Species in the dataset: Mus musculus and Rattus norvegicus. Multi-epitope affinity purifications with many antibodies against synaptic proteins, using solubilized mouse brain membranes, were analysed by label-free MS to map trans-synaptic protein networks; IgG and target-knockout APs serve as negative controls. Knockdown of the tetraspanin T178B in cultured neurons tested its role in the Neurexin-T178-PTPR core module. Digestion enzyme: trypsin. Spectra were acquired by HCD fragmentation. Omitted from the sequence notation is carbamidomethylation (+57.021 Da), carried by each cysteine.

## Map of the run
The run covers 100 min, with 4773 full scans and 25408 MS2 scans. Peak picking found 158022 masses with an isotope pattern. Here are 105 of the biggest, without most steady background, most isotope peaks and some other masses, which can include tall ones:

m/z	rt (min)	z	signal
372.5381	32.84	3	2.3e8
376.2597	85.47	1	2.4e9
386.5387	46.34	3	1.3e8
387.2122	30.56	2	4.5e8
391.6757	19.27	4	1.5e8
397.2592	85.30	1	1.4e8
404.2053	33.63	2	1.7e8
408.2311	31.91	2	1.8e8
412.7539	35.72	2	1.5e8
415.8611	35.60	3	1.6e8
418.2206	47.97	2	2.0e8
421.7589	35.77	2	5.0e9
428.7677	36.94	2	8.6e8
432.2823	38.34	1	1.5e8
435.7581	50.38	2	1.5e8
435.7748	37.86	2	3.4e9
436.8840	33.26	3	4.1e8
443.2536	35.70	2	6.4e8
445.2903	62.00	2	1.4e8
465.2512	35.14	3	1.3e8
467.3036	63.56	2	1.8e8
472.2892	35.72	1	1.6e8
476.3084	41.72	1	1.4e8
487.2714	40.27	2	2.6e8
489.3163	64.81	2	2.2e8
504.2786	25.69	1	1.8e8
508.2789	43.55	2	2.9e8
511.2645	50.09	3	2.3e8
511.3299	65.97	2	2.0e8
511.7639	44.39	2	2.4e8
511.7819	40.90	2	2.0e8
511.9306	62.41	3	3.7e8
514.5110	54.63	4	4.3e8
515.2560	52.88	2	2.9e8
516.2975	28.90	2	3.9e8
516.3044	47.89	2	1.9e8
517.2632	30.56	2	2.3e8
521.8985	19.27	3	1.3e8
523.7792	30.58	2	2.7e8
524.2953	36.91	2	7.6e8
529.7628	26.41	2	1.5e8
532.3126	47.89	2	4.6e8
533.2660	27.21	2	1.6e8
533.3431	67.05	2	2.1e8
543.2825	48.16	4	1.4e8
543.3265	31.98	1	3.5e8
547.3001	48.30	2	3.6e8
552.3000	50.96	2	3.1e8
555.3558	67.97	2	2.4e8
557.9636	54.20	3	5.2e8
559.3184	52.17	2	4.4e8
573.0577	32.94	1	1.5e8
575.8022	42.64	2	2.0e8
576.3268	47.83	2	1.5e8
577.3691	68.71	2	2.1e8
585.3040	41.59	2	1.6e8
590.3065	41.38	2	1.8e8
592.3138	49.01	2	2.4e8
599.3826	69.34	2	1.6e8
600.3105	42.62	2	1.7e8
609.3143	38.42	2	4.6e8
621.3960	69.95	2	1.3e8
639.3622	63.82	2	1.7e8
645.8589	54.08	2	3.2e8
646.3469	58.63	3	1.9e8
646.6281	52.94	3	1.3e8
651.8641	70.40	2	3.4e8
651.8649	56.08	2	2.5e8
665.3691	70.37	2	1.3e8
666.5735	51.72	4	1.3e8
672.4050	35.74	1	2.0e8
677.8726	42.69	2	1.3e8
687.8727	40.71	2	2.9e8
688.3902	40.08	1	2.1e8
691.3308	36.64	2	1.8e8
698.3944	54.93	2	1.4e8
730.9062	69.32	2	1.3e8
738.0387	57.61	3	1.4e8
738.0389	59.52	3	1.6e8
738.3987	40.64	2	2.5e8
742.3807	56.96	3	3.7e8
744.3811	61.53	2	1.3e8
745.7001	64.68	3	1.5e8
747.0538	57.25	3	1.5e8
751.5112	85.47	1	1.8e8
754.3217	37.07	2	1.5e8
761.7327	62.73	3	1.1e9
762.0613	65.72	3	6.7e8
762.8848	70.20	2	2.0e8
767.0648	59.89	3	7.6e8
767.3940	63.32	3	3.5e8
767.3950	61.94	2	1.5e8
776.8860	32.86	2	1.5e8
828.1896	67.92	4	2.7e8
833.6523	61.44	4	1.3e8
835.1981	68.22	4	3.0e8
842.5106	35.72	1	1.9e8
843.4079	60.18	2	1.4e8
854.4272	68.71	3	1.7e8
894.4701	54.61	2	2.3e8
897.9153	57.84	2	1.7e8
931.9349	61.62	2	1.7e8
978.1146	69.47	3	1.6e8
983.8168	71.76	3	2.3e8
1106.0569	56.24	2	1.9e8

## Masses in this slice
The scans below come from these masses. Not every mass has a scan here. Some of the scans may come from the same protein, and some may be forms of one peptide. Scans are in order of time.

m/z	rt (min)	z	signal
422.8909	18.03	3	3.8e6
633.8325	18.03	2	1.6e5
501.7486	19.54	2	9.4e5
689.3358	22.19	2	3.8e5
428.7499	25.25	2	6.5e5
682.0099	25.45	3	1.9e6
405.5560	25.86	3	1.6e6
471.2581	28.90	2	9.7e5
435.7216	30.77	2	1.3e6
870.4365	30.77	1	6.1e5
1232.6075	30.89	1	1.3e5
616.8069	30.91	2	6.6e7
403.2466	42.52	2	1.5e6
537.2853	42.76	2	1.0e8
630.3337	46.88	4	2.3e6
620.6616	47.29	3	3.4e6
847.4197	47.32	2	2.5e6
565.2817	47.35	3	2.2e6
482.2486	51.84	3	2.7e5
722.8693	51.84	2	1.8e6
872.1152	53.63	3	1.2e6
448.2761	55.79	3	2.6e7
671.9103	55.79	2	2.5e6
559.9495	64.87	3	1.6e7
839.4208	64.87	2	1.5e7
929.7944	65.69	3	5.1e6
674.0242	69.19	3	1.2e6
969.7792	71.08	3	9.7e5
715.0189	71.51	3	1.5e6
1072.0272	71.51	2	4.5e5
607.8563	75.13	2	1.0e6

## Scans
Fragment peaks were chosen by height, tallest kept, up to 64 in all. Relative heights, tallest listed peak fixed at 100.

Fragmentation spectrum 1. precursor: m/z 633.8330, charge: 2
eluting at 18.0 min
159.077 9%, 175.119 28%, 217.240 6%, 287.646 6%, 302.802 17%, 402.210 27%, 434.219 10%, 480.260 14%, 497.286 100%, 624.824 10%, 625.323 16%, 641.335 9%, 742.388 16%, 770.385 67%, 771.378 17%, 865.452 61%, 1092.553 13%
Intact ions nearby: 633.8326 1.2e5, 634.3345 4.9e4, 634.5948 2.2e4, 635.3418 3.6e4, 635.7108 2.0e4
Peak labels:
  175.119 y1 +R
  497.286 y5
  865.452 y9
  159.077 b2 +SA
  402.210 b4 +SR
  641.335 b7 +PAA
  770.385 b8 +E
  434.219 b9^2 +P
  1092.553 b12 +PGA
  480.260 y5-NH3
  742.388 a8
  624.824 precursor-H2O^2
  625.323 precursor-NH3^2
Assignment: SASRPAAEPPGAR
Confidence: 99%
Not ruled out: none found
Source protein: Protein FAM171A2 (Fam171a2, A2A699, Mus musculus)

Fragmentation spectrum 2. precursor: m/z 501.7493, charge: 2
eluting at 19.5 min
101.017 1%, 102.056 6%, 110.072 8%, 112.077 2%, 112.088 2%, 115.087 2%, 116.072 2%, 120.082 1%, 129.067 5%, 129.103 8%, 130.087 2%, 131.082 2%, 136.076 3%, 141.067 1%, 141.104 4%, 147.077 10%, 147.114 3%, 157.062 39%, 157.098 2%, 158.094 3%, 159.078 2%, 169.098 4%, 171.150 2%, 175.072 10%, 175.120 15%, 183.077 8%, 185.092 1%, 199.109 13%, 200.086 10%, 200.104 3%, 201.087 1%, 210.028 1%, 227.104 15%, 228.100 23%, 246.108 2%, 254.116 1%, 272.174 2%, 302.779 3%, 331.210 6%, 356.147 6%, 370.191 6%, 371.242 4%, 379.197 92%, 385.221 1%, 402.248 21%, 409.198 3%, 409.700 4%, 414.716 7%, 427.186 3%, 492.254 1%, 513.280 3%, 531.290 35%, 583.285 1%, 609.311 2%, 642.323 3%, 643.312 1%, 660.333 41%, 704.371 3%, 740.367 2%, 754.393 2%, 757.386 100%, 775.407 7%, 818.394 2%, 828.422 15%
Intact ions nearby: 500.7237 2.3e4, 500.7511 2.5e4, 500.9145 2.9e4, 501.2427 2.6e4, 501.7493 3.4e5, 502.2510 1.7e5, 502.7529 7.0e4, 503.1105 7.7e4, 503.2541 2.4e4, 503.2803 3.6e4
Peak labels:
  175.120 y1 +R
  331.210 y3 +GV
  402.248 y4 +A
  531.290 y5 +E
  660.333 y6 +E
  757.386 y7 +P
  379.197 y7^2
  828.422 y8 +A
  414.716 y8^2
  175.072 b2 +SS
  246.108 b3 +A
  158.094 y1-NH3
  385.221 y4-NH3
  513.280 y5-H2O
  642.323 y6-H2O
  643.312 y6-NH3
  740.367 y7-NH3
  370.191 y7-H2O^2
  157.062 b2-H2O
  228.100 b3-H2O
  147.077 a2
  129.067 internal AG
  129.103 internal GV-CO
  131.082 internal SA-CO
  141.067 internal SA-H2O
  141.104 internal AP-CO
  157.098 internal GV
  159.078 internal SA
  169.098 internal AP
  183.077 internal EA-H2O
  199.109 internal PE-CO
  201.087 internal EA
  227.104 internal PE
  356.147 internal PEE
  427.186 internal APEE
  102.056 E immonium
  112.088 R-NH3 immonium
Assignment: SSAPEEAGVR
Confidence: 99%
Not ruled out: none found
Source protein: RCG58016 (C2cd2l, Q5U2P5, Rattus norvegicus)

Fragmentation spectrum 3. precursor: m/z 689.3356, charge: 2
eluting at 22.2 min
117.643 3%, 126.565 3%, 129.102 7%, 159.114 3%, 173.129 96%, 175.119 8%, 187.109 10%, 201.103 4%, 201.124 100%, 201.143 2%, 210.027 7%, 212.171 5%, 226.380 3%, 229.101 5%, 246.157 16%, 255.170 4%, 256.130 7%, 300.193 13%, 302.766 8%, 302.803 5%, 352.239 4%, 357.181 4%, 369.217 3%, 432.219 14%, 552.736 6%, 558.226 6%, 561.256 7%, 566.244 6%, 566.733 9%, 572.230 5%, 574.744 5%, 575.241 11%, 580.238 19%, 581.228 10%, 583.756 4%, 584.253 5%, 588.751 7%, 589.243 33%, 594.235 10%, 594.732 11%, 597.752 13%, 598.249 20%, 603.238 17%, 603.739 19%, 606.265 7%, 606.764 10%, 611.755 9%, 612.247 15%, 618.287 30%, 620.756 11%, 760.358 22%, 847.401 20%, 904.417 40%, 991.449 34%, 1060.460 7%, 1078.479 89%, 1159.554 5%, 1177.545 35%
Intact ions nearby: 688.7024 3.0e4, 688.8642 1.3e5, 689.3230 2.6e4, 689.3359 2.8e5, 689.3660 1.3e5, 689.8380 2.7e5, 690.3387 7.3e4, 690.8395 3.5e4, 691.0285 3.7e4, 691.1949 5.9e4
Peak labels:
  175.119 y1 +R
  246.157 y2 +A
  432.219 y4 +GE
  618.287 y6 +GE
  760.358 y8 +AA
  847.401 y9 +S
  904.417 y10 +G
  991.449 y11 +S
  1078.479 y12 +S
  1177.545 y13 +V
  201.124 b2 +TV
  300.193 b3 +V
  1060.460 y12-H2O
  369.217 b4-H2O
  173.129 a2
  159.114 internal VS-CO
  187.109 internal VS
Assignment: TVVSSGSAAGEGEAR
Confidence: 99%
Not ruled out: none found
Source protein: XK-related protein 4 (Xkr4, Q5GH59, Rattus norvegicus)

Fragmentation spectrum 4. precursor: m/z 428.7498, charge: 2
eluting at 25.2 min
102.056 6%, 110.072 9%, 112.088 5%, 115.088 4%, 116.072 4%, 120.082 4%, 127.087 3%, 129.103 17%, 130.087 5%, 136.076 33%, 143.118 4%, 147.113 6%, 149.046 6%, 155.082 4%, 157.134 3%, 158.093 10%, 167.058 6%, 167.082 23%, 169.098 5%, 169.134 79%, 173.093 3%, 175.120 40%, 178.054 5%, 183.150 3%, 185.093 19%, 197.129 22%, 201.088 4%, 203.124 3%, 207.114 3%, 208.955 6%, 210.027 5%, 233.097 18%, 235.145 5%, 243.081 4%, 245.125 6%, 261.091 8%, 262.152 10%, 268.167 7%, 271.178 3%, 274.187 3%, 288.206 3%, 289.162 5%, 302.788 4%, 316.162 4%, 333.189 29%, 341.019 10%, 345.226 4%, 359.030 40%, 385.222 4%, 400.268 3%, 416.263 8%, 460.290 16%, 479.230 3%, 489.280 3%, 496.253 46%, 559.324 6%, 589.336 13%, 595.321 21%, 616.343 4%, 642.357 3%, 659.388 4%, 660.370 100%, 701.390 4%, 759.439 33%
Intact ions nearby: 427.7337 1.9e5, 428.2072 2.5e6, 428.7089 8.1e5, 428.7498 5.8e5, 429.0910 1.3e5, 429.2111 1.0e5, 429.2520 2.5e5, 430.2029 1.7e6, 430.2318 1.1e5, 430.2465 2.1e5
Peak labels:
  175.120 y1 +R
  288.206 y2 +I
  460.290 y4 +TA
  589.336 y5 +E
  660.370 y6 +A
  759.439 y7 +V
  197.129 b2 +PV
  268.167 b3 +A
  158.093 y1-NH3
  271.178 y2-NH3
  642.357 y6-H2O
  169.134 a2
  155.082 internal TA-H2O
  173.093 internal TA
  201.088 internal AE
  102.056 E immonium
  112.088 R-NH3 immonium
Assignment: PVAETAIR
Confidence: 99%
Not ruled out: none found
Source protein: RCG58016 (C2cd2l, Q5U2P5, Rattus norvegicus)

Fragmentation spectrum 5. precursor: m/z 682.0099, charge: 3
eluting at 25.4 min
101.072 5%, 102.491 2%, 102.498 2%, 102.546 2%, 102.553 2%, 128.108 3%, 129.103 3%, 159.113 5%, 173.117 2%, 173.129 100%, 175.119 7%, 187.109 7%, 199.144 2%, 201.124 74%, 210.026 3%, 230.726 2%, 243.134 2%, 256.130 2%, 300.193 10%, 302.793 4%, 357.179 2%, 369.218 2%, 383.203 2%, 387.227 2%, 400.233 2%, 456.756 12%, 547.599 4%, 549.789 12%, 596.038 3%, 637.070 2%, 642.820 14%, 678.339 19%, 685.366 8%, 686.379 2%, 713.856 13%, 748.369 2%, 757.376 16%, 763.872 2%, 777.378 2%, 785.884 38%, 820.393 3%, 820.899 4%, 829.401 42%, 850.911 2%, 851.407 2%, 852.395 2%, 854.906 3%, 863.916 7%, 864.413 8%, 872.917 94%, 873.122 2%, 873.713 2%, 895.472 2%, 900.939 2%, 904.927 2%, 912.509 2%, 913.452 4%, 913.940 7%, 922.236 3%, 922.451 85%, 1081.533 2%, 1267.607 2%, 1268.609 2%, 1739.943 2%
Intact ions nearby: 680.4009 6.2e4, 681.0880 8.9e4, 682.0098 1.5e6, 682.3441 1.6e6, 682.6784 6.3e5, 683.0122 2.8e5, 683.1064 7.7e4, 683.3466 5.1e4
Compared with scan 3, the neutral mass is about 666.35 Da heavier. The peaks in common include that scan's b2, b3 and y1. Shifted by that mass: that scan's y2 to 912.509 (y8 here).
Peak labels:
  175.119 y1 +R
  400.233 y3 +PQ
  685.366 y6 +PST
  912.509 y8 +AR
  456.756 y8^2
  549.789 y10^2 +GE
  642.820 y12^2 +GE
  678.339 y13^2 +A
  713.856 y14^2 +A
  757.376 y15^2 +S
  785.884 y16^2 +G
  829.401 y17^2 +S
  872.917 y18^2 +S
  922.451 y19^2 +V
  201.124 b2 +TV
  300.193 b3 +V
  387.227 b4 +S
  383.203 y3-NH3
  895.472 y8-NH3
  1081.533 y10-NH3
  1267.607 y12-NH3
  748.369 y15-H2O^2
  777.378 y16-NH3^2
  820.393 y17-H2O^2
  863.916 y18-H2O^2
  913.452 y19-H2O^2
  913.940 y19-NH3^2
  369.218 b4-H2O
  173.129 a2
  159.113 internal VS-CO
  187.109 internal VS
  199.144 internal VV
  101.072 Q immonium
  820.899 y17-H2O^2 isotope
  864.413 y18-H2O^2 isotope
  1268.609 y12-NH3 isotope
Assignment: TVVSSGSAAGEGEARPSTPQR
Confidence: 99%
Not ruled out: none found
Source protein: XK-related protein 4 (Xkr4, Q5GH59, Rattus norvegicus)

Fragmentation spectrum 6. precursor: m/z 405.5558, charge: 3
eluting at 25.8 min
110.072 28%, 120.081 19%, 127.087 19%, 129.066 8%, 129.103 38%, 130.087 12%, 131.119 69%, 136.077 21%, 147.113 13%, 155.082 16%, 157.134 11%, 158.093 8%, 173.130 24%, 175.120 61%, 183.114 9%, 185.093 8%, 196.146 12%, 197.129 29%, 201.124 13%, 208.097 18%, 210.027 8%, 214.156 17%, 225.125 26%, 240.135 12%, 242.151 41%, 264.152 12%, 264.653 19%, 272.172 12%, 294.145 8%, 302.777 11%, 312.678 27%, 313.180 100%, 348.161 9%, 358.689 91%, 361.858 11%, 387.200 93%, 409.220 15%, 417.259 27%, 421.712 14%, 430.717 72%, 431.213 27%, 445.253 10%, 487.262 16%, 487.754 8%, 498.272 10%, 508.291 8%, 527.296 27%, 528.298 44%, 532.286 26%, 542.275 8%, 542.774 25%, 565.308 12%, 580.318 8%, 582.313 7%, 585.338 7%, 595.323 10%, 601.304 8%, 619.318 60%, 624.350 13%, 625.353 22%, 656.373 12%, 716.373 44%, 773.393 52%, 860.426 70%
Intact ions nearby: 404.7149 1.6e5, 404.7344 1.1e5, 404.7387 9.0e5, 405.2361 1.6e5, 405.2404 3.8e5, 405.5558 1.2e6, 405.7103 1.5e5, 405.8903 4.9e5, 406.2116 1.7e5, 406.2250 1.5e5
Peak labels:
  175.120 y1 +R
  417.259 y3 +NK
  532.286 y4 +D
  619.318 y5 +S
  716.373 y6 +P
  358.689 y6^2
  773.393 y7 +G
  387.200 y7^2
  860.426 y8 +S
  430.717 y8^2
  487.262 y9^2 +L
  242.151 b2 +LQ
  158.093 y1-NH3
  601.304 y5-H2O
  421.712 y8-H2O^2
  542.774 y10-NH3^2
  225.125 b2-NH3
  214.156 a2
  127.087 internal GP-CO
  155.082 internal GP
  173.130 internal LS-CO
  183.114 internal LS-H2O
  185.093 internal PS
  201.124 internal LS
Assignment: LQLSGPSDNKR
Confidence: 99%
Not ruled out: none found
Source protein: Protein FAM171A2 (Fam171a2, A2A699, Mus musculus)

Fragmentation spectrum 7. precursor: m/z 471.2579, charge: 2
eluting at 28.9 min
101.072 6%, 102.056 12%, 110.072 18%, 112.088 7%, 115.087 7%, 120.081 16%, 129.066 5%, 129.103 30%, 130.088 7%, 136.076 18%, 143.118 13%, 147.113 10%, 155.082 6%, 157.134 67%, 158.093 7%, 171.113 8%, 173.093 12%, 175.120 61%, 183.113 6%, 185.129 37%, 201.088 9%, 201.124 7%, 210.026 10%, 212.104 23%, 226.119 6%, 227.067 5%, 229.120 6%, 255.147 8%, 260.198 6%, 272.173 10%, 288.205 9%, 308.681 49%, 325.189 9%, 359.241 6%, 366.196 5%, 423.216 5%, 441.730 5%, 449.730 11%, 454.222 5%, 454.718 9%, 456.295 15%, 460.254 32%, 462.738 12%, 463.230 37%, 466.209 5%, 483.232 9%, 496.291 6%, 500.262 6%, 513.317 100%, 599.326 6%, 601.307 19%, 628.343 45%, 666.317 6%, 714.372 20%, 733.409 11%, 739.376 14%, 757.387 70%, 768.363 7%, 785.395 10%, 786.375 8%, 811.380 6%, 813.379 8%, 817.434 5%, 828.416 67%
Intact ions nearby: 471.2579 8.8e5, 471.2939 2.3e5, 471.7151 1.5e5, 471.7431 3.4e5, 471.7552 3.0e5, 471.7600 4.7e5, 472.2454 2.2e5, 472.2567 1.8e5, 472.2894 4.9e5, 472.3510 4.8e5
Peak labels:
  175.120 y1 +R
  288.205 y2 +I
  359.241 y3 +A
  456.295 y4 +P
  513.317 y5 +G
  628.343 y6 +D
  757.387 y7 +E
  185.129 b2 +LA
  158.093 y1-NH3
  496.291 y5-NH3
  739.376 y7-H2O
  157.134 a2
  155.082 internal GP
  173.093 internal AE-CO
  201.088 internal AE
  226.119 internal GPA
  102.056 E immonium
  112.088 R-NH3 immonium
Assignment: LAEDGPAIR
Confidence: 99%
Not ruled out: none found
Source protein: Membrane-associated guanylate kinase, WW and PDZ domain-containing protein 2 (Magi2, Q9WVQ1, Mus musculus)

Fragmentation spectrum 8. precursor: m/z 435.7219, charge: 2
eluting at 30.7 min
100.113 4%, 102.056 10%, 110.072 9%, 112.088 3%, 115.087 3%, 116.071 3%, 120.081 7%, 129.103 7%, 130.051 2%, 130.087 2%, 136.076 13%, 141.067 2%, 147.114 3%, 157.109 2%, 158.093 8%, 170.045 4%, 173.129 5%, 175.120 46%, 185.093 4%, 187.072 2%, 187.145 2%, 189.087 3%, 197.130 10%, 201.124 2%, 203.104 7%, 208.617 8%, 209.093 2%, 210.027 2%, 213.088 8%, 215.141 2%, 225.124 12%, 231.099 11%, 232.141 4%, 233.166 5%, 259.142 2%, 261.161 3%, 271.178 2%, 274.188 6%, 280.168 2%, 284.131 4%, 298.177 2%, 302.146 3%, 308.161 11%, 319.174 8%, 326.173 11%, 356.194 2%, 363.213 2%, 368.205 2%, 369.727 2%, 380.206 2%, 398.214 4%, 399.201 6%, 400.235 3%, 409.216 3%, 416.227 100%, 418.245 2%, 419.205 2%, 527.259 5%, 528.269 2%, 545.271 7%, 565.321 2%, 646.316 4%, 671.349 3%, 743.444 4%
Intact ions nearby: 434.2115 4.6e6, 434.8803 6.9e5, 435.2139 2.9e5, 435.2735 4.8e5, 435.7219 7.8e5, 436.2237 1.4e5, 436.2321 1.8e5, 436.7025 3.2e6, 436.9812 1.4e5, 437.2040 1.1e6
Peak labels:
  175.120 y1 +R
  232.141 y2 +G
  319.174 y3 +S
  416.227 y4 +P
  208.617 y4^2
  545.271 y5 +E
  646.316 y6 +T
  380.206 y7^2 +L
  225.124 b2 +(pyro)-QL
  326.173 b3 +T
  157.109 y1-H2O
  158.093 y1-NH3
  302.146 y3-NH3
  398.214 y4-H2O
  399.201 y4-NH3
  527.259 y5-H2O
  308.161 b3-H2O
  197.130 a2
  298.177 a3
  185.093 internal PS
  187.145 internal LT-CO
  203.104 internal TE-CO
  213.088 internal TE-H2O
  215.141 internal LT
  231.099 internal TE
  102.056 E immonium
  112.088 R-NH3 immonium
Assignment: (pyro)-QLTEPSGR
Confidence: 99%
Not ruled out: none found
Source protein: RCG58016 (C2cd2l, Q5U2P5, Rattus norvegicus)

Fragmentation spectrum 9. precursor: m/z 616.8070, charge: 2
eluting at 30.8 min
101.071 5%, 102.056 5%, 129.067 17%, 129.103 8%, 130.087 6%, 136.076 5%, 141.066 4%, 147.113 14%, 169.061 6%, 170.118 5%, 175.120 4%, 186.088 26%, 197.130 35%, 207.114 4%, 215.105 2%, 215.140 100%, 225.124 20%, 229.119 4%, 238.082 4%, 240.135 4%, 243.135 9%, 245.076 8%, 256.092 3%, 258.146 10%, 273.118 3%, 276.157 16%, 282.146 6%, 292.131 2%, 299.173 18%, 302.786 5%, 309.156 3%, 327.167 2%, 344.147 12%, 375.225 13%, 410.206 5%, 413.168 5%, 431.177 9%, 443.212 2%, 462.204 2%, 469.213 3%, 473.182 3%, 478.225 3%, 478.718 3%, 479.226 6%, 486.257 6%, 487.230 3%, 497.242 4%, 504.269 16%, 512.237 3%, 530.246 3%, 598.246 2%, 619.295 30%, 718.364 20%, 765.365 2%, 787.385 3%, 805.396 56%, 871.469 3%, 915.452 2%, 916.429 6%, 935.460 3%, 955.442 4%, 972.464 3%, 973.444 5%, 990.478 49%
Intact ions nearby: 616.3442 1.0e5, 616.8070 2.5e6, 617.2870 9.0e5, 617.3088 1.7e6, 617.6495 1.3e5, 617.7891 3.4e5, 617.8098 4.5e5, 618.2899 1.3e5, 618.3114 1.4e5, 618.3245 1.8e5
Peak labels:
  147.113 y1 +K
  276.157 y2 +E
  375.225 y3 +V
  504.269 y4 +E
  619.295 y5 +D
  718.364 y6 +V
  805.396 y7 +S
  990.478 y9 +GQ
  243.135 b2 +EI
  129.103 y1-H2O
  130.087 y1-NH3
  258.146 y2-H2O
  486.257 y4-H2O
  787.385 y7-H2O
  915.452 y8-H2O
  916.429 y8-NH3
  972.464 y9-H2O
  973.444 y9-NH3
  487.230 y9-NH3^2
  225.124 b2-H2O
  282.146 b3-H2O
  410.206 b4-H2O
  497.242 b5-H2O
  102.056 a1
  215.140 a2
  186.088 internal GQ
  215.105 internal VD
  229.119 internal EV
  245.076 internal DE
  273.118 internal GQS
  299.173 internal IGQ
  344.147 internal VDE
  431.177 internal SVDE
  443.212 internal VDEV
  101.071 Q immonium
Assignment: EIGQSVDEVEK
Confidence: 99%
Not ruled out: none found
Source protein: Spectrin beta chain, non-erythrocytic 1 (Sptbn1, Q62261, Mus musculus)

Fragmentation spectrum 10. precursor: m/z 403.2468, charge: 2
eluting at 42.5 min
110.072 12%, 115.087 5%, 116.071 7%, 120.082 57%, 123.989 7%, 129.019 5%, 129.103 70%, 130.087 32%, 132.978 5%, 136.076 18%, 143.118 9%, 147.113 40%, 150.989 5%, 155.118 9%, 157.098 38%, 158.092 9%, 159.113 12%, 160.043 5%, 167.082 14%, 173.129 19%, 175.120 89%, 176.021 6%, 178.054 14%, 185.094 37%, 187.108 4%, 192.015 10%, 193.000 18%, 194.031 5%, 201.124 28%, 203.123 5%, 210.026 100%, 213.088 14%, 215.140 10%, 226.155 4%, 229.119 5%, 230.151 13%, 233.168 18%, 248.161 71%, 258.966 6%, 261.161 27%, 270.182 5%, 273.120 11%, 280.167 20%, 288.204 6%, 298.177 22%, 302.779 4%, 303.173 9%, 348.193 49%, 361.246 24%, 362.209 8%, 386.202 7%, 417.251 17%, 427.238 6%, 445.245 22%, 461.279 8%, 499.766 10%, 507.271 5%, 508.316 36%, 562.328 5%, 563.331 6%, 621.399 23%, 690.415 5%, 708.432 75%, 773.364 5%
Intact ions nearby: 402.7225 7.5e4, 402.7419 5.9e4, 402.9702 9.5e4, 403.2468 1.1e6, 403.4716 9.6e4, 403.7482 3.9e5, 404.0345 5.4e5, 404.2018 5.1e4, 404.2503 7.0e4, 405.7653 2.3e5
Peak labels:
  147.113 y1 +K
  248.161 y2 +T
  361.246 y3 +I
  508.316 y4 +F
  621.399 y5 +I
  708.432 y6 +S
  185.094 b2 +PS
  298.177 b3 +I
  445.245 b4 +F
  129.103 y1-H2O
  130.087 y1-NH3
  230.151 y2-H2O
  690.415 y6-H2O
  167.082 b2-H2O
  280.167 b3-H2O
  427.238 b4-H2O
  157.098 a2
  270.182 a3
  417.251 a4
  173.129 internal SI-CO
  201.124 internal SI
  215.140 internal IT
  233.168 internal IF-CO
  261.161 internal IF
  348.193 internal SIF
  362.209 internal FIT
  461.279 internal SIFI
  120.082 F immonium
Assignment: PSIFITK
Confidence: 99%
Not ruled out: none found
Source protein: Disks large homolog 4 (Dlg4, P31016, Rattus norvegicus)

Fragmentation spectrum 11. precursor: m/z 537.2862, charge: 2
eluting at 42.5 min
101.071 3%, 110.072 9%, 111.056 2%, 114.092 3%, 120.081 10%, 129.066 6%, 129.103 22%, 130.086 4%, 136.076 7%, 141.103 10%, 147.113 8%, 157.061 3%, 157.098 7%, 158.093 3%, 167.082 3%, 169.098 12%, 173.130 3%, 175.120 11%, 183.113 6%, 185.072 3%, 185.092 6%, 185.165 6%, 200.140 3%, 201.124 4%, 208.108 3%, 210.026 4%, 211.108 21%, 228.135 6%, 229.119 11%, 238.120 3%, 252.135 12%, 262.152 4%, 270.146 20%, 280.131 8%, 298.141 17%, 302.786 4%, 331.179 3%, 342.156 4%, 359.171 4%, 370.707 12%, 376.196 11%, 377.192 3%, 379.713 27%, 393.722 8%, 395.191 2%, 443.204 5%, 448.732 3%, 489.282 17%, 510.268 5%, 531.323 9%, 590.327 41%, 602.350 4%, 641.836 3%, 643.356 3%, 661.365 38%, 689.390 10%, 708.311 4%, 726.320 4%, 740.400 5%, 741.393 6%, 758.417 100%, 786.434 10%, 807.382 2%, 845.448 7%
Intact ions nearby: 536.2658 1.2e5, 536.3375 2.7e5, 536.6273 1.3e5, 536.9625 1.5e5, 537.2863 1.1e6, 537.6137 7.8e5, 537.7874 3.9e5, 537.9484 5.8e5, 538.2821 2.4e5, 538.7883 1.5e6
Peak labels:
  147.113 y1 +K
  661.365 y6
  758.417 y7 +P
  379.713 y7^2
  845.448 y8 +S
  229.119 b2 +LD
  129.103 y1-H2O
  130.086 y1-NH3
  643.356 y6-H2O
  740.400 y7-H2O
  741.393 y7-NH3
  370.707 y7-H2O^2
  211.108 b2-H2O
  298.141 b3-H2O
  395.191 b4-H2O
  201.124 a2
  157.098 internal SP-CO
  167.082 internal SP-H2O
  185.092 internal SP
Assignment: LDSPSRSPSK
Confidence: 70%
Not ruled out: none found
Source protein: RCG58016 (C2cd2l, Q5U2P5, Rattus norvegicus), if the peptide is right

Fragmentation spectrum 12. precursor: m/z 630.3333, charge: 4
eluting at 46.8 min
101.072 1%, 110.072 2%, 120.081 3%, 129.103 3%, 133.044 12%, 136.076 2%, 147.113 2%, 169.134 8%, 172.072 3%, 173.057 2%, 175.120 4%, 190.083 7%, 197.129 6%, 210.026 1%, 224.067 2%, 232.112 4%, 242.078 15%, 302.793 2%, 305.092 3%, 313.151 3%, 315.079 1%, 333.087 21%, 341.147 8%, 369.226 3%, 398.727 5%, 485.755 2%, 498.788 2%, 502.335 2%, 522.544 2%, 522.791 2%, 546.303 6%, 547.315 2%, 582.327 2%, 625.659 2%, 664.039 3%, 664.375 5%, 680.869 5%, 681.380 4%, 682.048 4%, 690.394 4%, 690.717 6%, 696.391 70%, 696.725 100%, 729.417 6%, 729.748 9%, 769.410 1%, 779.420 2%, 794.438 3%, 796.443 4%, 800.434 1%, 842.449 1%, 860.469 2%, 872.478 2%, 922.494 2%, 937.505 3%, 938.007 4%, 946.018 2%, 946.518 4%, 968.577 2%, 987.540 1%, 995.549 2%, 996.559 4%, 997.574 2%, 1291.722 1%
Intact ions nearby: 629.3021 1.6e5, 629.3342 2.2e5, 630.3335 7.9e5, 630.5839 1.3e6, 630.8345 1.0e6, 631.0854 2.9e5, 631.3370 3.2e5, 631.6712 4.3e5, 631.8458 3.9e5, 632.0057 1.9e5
Peak labels:
  175.120 y1 +R
  369.226 y3 +PP
  796.443 y7
  398.727 y7^2
  546.303 y10^2 +PPT
  680.869 y13^2 +PTA
  872.478 y16^2 +QVR
  946.018 y17^2 +F
  995.549 y18^2 +V
  664.039 y18^3
  696.391 y19^3 +P
  729.417 y20^3 +V
  547.315 y20^4
  173.057 b2 +DG
  333.087 b3 +C
  681.380 y6-H2O
  779.420 y7-NH3
  937.505 y17-NH3^2
  315.079 b3-H2O
  305.092 a3
  101.072 Q immonium
  120.081 F immonium
  133.044 C(cam) immonium
  664.375 y18^3 isotope
  696.725 y19^3 isotope
  729.748 y20^3 isotope
  938.007 y17-NH3^2 isotope
  946.518 y17^2 isotope
Assignment: DGCVPVFQVRPTAPPTPSSRPPR
Confidence: 99%
Not ruled out: none found
Source protein: XK-related protein 4 (Xkr4, Q5GH59, Rattus norvegicus)

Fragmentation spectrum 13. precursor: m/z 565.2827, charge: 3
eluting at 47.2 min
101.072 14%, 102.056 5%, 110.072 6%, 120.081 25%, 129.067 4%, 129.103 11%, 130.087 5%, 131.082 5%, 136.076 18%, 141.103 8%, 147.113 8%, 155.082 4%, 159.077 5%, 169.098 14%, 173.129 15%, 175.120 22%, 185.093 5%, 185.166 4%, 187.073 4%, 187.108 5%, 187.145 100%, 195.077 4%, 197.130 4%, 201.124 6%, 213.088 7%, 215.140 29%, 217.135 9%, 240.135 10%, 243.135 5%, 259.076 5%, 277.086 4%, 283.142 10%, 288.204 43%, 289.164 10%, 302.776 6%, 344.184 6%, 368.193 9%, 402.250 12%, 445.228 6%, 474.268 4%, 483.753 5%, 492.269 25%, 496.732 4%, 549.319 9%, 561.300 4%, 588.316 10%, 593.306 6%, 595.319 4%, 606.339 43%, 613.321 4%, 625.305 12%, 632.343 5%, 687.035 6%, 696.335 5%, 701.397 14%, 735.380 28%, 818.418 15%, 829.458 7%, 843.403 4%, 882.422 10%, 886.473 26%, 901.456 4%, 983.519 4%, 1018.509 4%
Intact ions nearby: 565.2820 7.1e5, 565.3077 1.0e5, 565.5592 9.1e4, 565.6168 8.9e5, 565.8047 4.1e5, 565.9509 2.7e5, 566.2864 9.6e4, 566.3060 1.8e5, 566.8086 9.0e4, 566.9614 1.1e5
Peak labels:
  175.120 y1 +R
  289.164 y2 +N
  402.250 y3 +L
  549.319 y4 +F
  606.339 y5 +G
  735.380 y6 +E
  368.193 y6^2
  882.422 y7 +M(ox)
  625.305 y11^2
  215.140 b2 +TL
  344.184 b3 +E
  445.228 b4 +T
  613.321 b6 +PA
  818.418 y7-CH4SO
  496.732 y8-H2O^2
  593.306 y11-CH4SO^2
  197.130 b2-H2O
  595.319 b6-H2O
  187.145 a2
  141.103 internal PA-CO
  159.077 internal EG-CO
  169.098 internal PA
  187.073 internal EG
  240.135 internal PAA
  243.135 internal LE
  259.076 internal M(ox)E-H2O
  277.086 internal M(ox)E
  101.072 Q immonium
  102.056 E immonium
  120.081 F immonium
Assignment: TLETPAAQM(ox)EGFLNR
Confidence: 99%
Not ruled out: none found
Source protein: Spectrin beta chain, non-erythrocytic 1 (Sptbn1, Q62261, Mus musculus)
Likely co-fragmented peptide: FPGQLNADLR (2+, m/z 565.80): y2 288.204, y4 474.268, y5 588.316, y6 701.397, y7 829.458, b8 843.403, y8 886.473

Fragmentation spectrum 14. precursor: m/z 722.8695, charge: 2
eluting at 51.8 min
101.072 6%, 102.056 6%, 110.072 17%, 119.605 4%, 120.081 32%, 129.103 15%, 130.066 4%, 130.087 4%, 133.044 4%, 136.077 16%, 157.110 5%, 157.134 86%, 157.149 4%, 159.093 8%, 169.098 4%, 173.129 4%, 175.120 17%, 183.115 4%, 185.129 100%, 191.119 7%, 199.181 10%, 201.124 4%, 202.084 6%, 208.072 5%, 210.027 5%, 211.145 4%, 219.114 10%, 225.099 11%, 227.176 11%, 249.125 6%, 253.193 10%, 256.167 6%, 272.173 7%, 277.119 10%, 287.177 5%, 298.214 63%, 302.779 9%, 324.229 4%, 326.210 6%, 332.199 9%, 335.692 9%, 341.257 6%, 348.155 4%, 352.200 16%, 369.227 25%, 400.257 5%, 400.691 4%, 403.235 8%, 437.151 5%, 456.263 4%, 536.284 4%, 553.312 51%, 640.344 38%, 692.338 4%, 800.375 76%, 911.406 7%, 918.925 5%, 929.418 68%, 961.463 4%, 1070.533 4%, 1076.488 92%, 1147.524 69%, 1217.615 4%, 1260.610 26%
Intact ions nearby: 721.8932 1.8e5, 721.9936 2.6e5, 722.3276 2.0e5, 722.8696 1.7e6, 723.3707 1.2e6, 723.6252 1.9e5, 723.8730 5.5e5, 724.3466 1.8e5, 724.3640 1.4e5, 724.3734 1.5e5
Peak labels:
  175.120 y1 +R
  272.173 y2 +P
  369.227 y3 +P
  456.263 y4 +S
  553.312 y5 +P
  640.344 y6 +S
  800.375 y7 +C
  400.691 y7^2
  929.418 y8 +E
  1147.524 y10 +AF
  1260.610 y11 +L
  185.129 b2 +AI
  298.214 b3 +L
  157.110 y1-H2O
  352.200 y3-NH3
  536.284 y5-NH3
  911.406 y8-H2O
  157.134 a2
  191.119 internal AF-CO
  199.181 internal IL-CO
  219.114 internal AF
  227.176 internal IL
  249.125 internal FE-CO
  277.119 internal FE
  332.199 internal LAF
  348.155 internal AFE
  437.151 internal FEC
  102.056 E immonium
  120.081 F immonium
  133.044 C(cam) immonium
Assignment: AILAFECSPSPPR
Confidence: 99%
Not ruled out: none found
Source protein: XK-related protein 4 (Xkr4, Q5GH59, Rattus norvegicus)

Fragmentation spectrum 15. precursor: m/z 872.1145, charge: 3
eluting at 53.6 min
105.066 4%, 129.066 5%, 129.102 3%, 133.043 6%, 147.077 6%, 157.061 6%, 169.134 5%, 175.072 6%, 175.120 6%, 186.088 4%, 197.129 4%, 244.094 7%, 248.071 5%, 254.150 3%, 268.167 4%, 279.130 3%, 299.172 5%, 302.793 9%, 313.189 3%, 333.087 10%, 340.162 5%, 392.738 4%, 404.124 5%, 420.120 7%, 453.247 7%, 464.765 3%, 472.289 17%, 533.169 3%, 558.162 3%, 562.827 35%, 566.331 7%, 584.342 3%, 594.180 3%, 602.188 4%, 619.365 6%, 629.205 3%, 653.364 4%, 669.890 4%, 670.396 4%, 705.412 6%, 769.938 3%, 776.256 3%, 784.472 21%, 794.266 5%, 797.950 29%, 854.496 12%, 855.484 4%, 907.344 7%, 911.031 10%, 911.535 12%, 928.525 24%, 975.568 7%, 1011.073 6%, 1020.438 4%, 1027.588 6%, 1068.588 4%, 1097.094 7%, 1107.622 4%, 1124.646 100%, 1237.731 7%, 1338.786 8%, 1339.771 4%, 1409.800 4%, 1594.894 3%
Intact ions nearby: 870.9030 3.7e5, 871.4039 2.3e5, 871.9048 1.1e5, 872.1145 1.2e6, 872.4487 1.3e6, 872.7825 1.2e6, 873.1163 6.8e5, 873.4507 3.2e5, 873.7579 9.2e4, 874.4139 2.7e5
Peak labels:
  175.120 y1 +R
  472.289 y4 +PLS
  784.472 y7 +PSK
  392.738 y7^2
  928.525 y9 +GS
  464.765 y9^2
  1027.588 y10 +V
  1124.646 y11 +P
  562.827 y11^2
  1237.731 y12 +L
  619.365 y12^2
  1338.786 y13 +T
  669.890 y13^2
  1409.800 y14 +A
  705.412 y14^2
  1594.894 y16 +GQ
  797.950 y16^2
  854.496 y17^2 +L
  911.031 y18^2 +L
  975.568 y19^2 +E
  1011.073 y20^2 +A
  1068.588 y21^2 +D
  1097.094 y22^2 +G
  175.072 b2 +SS
  594.180 b6
  794.266 b8 +AE
  907.344 b9 +L
  1020.438 b10 +L
  670.396 y6-NH3
  1107.622 y11-NH3
  157.061 b2-H2O
  244.094 b3-H2O
  404.124 b4-H2O
  776.256 b8-H2O
  147.077 a2
  169.134 internal PV-CO
  186.088 internal GQ
  197.129 internal PV
  248.071 internal SC
  254.150 internal PVG
  299.172 internal LGQ
  313.189 internal PSK
  333.087 internal CGD
  420.120 internal SCGD
  133.043 C(cam) immonium
  911.535 y18^2 isotope
Assignment: SSSCGDAELLGQATLPVGSPSKPLSR
Confidence: 99%
Not ruled out: none found
Source protein: RCG58016 (C2cd2l, Q5U2P5, Rattus norvegicus)

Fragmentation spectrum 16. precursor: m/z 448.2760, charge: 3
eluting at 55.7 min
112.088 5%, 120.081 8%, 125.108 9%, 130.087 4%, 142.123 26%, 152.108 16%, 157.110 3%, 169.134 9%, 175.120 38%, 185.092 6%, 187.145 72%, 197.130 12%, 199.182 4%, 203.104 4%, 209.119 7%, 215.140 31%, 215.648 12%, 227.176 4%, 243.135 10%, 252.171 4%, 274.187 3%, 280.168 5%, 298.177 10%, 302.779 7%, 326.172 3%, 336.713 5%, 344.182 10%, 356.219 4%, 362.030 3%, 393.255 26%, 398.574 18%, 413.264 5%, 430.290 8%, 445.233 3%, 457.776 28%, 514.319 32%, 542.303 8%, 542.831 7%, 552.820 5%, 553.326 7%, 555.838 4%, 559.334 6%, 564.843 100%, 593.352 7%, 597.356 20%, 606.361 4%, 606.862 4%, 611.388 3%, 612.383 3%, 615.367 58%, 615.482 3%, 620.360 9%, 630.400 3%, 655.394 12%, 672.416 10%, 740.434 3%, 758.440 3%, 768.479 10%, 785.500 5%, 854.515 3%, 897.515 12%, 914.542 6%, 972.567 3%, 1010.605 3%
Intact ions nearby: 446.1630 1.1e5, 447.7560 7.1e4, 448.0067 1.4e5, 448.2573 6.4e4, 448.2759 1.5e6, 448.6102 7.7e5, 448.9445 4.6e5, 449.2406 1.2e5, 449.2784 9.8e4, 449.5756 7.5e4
Peak labels:
  175.120 y1 +R
  430.290 y3 +VR
  215.648 y3^2
  559.334 y4 +E
  280.168 y4^2
  672.416 y5 +L
  336.713 y5^2
  785.500 y6 +L
  393.255 y6^2
  914.542 y7 +E
  457.776 y7^2
  514.319 y8^2 +L
  564.843 y9^2 +T
  615.367 y10^2 +T
  215.140 b2 +LT
  157.110 y1-H2O
  413.264 y3-NH3
  542.303 y4-NH3
  655.394 y5-NH3
  768.479 y6-NH3
  897.515 y7-NH3
  1010.605 y8-NH3
  555.838 y9-H2O^2
  606.361 y10-H2O^2
  197.130 b2-H2O
  298.177 b3-H2O
  187.145 a2
  185.092 internal TT-H2O
  199.182 internal LL-CO
  203.104 internal TT
  227.176 internal LL
  243.135 internal LE
  326.172 internal TLE-H2O
  344.182 internal TLE
  356.219 internal LEL
  445.233 internal TTLE
  112.088 R-NH3 immonium
  606.862 y10-H2O^2 isotope
Assignment: LTTLELLEVRR
Confidence: 99%
Not ruled out: none found
Source protein: Spectrin beta chain, non-erythrocytic 1 (Sptbn1, Q62261, Mus musculus)

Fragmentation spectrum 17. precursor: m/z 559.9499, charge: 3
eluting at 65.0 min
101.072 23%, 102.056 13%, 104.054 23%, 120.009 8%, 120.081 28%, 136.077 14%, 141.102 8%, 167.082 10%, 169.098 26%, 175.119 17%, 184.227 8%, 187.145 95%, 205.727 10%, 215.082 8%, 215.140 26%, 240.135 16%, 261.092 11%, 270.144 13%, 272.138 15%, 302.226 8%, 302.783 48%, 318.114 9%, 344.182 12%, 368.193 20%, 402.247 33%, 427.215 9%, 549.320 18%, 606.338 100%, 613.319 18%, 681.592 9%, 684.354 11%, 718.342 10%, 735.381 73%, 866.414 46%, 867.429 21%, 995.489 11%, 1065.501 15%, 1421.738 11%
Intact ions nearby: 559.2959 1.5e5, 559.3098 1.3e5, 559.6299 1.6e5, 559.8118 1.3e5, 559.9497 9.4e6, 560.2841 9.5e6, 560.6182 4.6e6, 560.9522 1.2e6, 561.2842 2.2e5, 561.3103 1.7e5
Against scan 13, the neutral mass is about 16.00 Da lighter. The peaks in common include scan 13's b3, b6, y1, y3, y4, y5, y6 and y6^2. Shifted by that mass: scan 13's y7 to 866.414.
Peak labels:
  175.119 y1 +R
  402.247 y3 +LN
  549.320 y4 +F
  606.338 y5 +G
  735.381 y6 +E
  368.193 y6^2
  866.414 y7 +M
  1065.501 y9 +AQ
  215.140 b2 +TL
  344.182 b3 +E
  613.319 b6 +TPA
  684.354 b7 +A
  272.138 y2-NH3
  718.342 y6-NH3
  427.215 b4-H2O
  187.145 a2
  141.102 internal PA-CO
  169.098 internal PA
  240.135 internal PAA
  261.092 internal ME
  270.144 internal TPA
  318.114 internal MEG
  101.072 Q immonium
  102.056 E immonium
  104.054 M immonium
  120.081 F immonium
Assignment: TLETPAAQMEGFLNR
Confidence: 99%
Not ruled out: none found
Source protein: Spectrin beta chain, non-erythrocytic 1 (Sptbn1, Q62261, Mus musculus)

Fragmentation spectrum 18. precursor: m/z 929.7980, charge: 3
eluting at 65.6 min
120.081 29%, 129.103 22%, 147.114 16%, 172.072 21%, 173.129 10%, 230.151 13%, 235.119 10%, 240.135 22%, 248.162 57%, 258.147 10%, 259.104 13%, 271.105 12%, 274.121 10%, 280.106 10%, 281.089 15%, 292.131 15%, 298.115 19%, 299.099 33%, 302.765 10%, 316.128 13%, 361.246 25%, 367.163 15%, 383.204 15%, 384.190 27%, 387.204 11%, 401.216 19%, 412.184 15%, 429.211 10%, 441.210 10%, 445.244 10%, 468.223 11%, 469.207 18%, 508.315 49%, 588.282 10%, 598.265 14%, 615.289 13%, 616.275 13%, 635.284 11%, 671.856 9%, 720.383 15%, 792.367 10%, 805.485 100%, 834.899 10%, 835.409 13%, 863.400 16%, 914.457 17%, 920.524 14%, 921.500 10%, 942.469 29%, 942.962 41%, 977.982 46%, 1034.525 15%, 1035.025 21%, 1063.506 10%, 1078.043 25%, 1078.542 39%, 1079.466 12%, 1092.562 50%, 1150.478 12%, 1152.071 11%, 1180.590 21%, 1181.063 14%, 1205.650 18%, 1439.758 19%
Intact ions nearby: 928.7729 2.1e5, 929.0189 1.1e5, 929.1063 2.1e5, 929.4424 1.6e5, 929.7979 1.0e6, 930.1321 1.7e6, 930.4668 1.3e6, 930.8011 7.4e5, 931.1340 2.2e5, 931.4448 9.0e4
Against scan 10, the neutral mass is about 1981.89 Da heavier. Shared peaks include scan 10's y1, y2, y3 and y4.
Peak labels:
  147.114 y1 +K
  248.162 y2 +T
  361.246 y3 +I
  508.315 y4 +F
  805.485 y7 +PSI
  1092.562 y10 +GDD
  1205.650 y11 +I
  671.856 y12^2 +H
  1439.758 y13 +P
  720.383 y13^2
  942.469 y18^2
  977.982 y19^2 +A
  1034.525 y20^2 +I
  1078.043 y21^2 +S
  172.072 b2 +GN
  259.104 b3 +S
  316.128 b4 +G
  429.211 b5 +L
  129.103 y1-H2O
  230.151 y2-H2O
  298.115 b4-H2O
  299.099 b4-NH3
  412.184 b5-NH3
  468.223 b6-H2O
  469.207 b6-NH3
  615.289 b7-H2O
  616.275 b7-NH3
  401.216 a5
  235.119 internal PH
  240.135 internal SGL-H2O
  258.147 internal SGL
  274.121 internal GFS-H2O
  292.131 internal GFS
  445.244 internal PSIF
  635.284 internal PHIGDD
  120.081 F immonium
  942.962 y18^2 isotope
  1035.025 y20^2 isotope
  1078.542 y21^2 isotope
Assignment: GNSGLGFSIAGGTDNPHIGDDPSIFITK
Confidence: 99%
Not ruled out: none found
Source protein: Disks large homolog 4 (Dlg4, P31016, Rattus norvegicus)

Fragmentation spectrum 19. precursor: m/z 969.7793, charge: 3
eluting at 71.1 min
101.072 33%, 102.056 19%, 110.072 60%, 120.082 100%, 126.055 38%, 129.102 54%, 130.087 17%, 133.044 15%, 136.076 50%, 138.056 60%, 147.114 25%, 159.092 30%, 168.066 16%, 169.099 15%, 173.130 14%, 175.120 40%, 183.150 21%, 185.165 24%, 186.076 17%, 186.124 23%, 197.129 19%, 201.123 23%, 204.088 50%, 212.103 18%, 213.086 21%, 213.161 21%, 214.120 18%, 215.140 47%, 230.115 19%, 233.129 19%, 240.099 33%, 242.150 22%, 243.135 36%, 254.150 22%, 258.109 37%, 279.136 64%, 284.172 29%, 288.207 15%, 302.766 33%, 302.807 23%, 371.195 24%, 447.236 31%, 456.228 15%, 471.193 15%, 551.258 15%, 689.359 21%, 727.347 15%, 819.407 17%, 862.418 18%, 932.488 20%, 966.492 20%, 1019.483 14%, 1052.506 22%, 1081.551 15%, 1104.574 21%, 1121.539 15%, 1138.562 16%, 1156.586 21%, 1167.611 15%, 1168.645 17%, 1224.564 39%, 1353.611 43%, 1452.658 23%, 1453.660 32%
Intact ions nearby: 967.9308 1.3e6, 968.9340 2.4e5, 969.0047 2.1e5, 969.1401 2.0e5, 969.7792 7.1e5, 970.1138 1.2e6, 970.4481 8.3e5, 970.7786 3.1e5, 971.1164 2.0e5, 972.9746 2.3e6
Peak labels:
  147.114 y1 +K
  284.172 y2 +H
  447.236 y3 +Y
  689.359 y5 +EI
  1052.506 y8 +SFE
  1224.564 y10 +GD
  1353.611 y11 +E
  1452.658 y12 +V
  862.418 y15^2 +SAI
  243.135 b2 +LE
  371.195 b3 +Q
  129.102 y1-H2O
  130.087 y1-NH3
  215.140 a2
  101.072 Q immonium
  102.056 E immonium
  110.072 H immonium
  120.082 F immonium
  133.044 C(cam) immonium
  136.076 Y immonium
  1453.660 y12 isotope
Assignment: LEQEFTECFSAIVEGDSFEEIYHK
Confidence: 90%
Not ruled out: none found
Source protein: Disks large homolog 4 (Dlg4, P31016, Rattus norvegicus)

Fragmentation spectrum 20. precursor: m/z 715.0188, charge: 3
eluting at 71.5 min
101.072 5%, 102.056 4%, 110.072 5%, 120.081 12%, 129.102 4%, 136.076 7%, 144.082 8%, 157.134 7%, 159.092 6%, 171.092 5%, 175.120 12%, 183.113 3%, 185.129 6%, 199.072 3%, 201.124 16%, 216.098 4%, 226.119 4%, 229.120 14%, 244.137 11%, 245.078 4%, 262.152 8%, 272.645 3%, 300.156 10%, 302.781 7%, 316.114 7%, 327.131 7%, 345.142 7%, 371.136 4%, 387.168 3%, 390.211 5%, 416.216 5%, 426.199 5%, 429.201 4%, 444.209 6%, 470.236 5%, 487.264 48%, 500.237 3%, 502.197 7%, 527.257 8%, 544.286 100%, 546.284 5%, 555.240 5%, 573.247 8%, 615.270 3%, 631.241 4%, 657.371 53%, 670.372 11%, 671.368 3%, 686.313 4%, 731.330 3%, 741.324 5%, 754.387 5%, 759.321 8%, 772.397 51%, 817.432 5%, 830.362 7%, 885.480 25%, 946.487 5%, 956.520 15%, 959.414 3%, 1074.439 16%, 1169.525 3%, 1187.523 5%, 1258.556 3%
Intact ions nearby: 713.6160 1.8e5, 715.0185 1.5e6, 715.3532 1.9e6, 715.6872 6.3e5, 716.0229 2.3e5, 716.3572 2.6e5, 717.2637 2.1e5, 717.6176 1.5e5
Peak labels:
  175.120 y1 +R
  262.152 y2 +S
  390.211 y3 +Q
  487.264 y4 +P
  244.137 y4^2
  544.286 y5 +G
  272.645 y5^2
  657.371 y6 +L
  772.397 y7 +D
  885.480 y8 +L
  956.520 y9 +A
  216.098 b3 +AGS
  345.142 b4 +E
  444.209 b5 +V
  573.247 b6 +E
  830.362 b8 +WA
  959.414 b9 +E
  1074.439 b10 +D
  1187.523 b11 +L
  1258.556 b12 +A
  470.236 y4-NH3
  527.257 y5-NH3
  754.387 y7-H2O
  327.131 b4-H2O
  426.199 b5-H2O
  555.240 b6-H2O
  741.324 b7-H2O
  1169.525 b11-H2O
  101.072 a2
  416.216 a5
  157.134 internal LA-CO
  185.129 internal LA
  201.124 internal EV-CO
  226.119 internal PQ
  229.120 internal EV
  245.078 internal ED
  300.156 internal DLA
  316.114 internal AED
  387.168 internal EWA
  429.201 internal AEDL
  502.197 internal WAED
  102.056 E immonium
  159.092 W immonium
Assignment: AGSEVEWAEDLALDLGPQSR
Confidence: 99%
Not ruled out: none found
Source protein: RCG58016 (C2cd2l, Q5U2P5, Rattus norvegicus)

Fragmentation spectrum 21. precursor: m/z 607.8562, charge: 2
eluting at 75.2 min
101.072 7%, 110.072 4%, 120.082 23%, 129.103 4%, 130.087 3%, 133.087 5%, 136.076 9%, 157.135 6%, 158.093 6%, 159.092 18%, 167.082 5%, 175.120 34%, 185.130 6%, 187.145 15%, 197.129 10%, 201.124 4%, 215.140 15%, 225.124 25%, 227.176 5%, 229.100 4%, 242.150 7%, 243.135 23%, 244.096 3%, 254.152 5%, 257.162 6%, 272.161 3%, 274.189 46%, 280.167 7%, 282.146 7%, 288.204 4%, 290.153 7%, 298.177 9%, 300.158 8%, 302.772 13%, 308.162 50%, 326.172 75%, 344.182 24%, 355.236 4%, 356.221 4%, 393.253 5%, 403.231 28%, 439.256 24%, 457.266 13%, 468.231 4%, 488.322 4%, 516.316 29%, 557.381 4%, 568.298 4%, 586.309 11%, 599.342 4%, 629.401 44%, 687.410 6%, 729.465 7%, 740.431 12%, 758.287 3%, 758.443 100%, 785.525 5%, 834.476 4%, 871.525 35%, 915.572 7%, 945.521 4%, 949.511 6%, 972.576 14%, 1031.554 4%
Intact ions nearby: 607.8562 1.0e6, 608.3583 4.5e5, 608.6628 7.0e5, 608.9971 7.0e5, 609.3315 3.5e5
Peak labels:
  175.120 y1 +R
  274.189 y2 +V
  403.231 y3 +E
  516.316 y4 +L
  629.401 y5 +L
  758.443 y6 +E
  871.525 y7 +L
  972.576 y8 +T
  243.135 b2 +(fo)-LT
  344.182 b3 +T
  457.266 b4 +L
  586.309 b5 +E
  158.093 y1-NH3
  257.162 y2-NH3
  740.431 y6-H2O
  225.124 b2-H2O
  326.172 b3-H2O
  439.256 b4-H2O
  568.298 b5-H2O
  215.140 a2
  599.342 precursor-NH3^2
  227.176 internal LL
  356.221 internal LEL
Assignment: (fo)-LTTLELLEVR
Confidence: 90%
Not ruled out: none found
Source protein: Spectrin beta chain, non-erythrocytic 1 (Sptbn1, Q62261, Mus musculus)

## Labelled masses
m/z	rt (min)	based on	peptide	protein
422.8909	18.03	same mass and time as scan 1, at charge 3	SASRPAAEPPGAR	Fam171a2
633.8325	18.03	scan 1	SASRPAAEPPGAR	Fam171a2
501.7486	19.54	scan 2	SSAPEEAGVR	C2cd2l
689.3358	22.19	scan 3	TVVSSGSAAGEGEAR	Xkr4
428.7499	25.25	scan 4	PVAETAIR	C2cd2l
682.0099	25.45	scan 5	TVVSSGSAAGEGEARPSTPQR	Xkr4
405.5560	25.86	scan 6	LQLSGPSDNKR	Fam171a2
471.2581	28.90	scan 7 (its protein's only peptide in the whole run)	LAEDGPAIR	Magi2 (rests on one peptide)
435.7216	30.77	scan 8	(pyro)-QLTEPSGR	C2cd2l
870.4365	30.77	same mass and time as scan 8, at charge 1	(pyro)-QLTEPSGR	C2cd2l
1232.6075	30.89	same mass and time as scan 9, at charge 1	EIGQSVDEVEK	Sptbn1
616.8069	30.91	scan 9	EIGQSVDEVEK	Sptbn1
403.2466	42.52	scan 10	PSIFITK	Dlg4
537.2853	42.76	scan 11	LDSPSRSPSK (uncertain)	C2cd2l, if the peptide is right
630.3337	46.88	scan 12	DGCVPVFQVRPTAPPTPSSRPPR	Xkr4
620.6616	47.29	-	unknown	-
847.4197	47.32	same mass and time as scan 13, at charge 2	TLETPAAQM(ox)EGFLNR	Sptbn1
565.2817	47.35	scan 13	TLETPAAQM(ox)EGFLNR	Sptbn1
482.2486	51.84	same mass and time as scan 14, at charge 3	AILAFECSPSPPR	Xkr4
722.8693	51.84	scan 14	AILAFECSPSPPR	Xkr4
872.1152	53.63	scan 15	SSSCGDAELLGQATLPVGSPSKPLSR	C2cd2l
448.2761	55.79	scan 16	LTTLELLEVRR	Sptbn1
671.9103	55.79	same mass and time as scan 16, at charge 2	LTTLELLEVRR	Sptbn1
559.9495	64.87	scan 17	TLETPAAQMEGFLNR	Sptbn1
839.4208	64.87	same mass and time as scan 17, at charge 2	TLETPAAQMEGFLNR	Sptbn1
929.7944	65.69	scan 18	GNSGLGFSIAGGTDNPHIGDDPSIFITK	Dlg4
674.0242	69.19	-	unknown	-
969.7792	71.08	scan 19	LEQEFTECFSAIVEGDSFEEIYHK	Dlg4
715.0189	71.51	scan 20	AGSEVEWAEDLALDLGPQSR	C2cd2l
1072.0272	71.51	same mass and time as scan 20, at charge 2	AGSEVEWAEDLALDLGPQSR	C2cd2l
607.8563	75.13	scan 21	(fo)-LTTLELLEVR	Sptbn1

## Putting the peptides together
- Scans 1 and 6: 2 peptides of Protein FAM171A2 (Fam171a2, A2A699, Mus musculus). These scans cover residues 354-364 and 421-433 of its 822 residues.
- Scans 2, 4, 8, 15 and 20: 5 peptides of RCG58016 (C2cd2l, Q5U2P5, Rattus norvegicus). These scans cover residues 77-86, 328-347, 356-381 and 507-522 of its 706 residues. Scan 11 may belong here too.
- Scans 3, 5, 12 and 14: 4 peptides of XK-related protein 4 (Xkr4, Q5GH59, Rattus norvegicus). These scans cover residues 191-211, 564-586 and 616-628 of its 647 residues.
- Scans 9, 13, 16, 17 and 21: 4 peptides of Spectrin beta chain, non-erythrocytic 1 (Sptbn1, Q62261, Mus musculus). These scans cover residues 2044-2054, 2079-2089 and 2191-2205 of its 2363 residues.
- Scans 10, 18 and 19: 3 peptides of Disks large homolog 4 (Dlg4, P31016, Rattus norvegicus). These scans cover residues 71-98 and 680-703 of its 724 residues.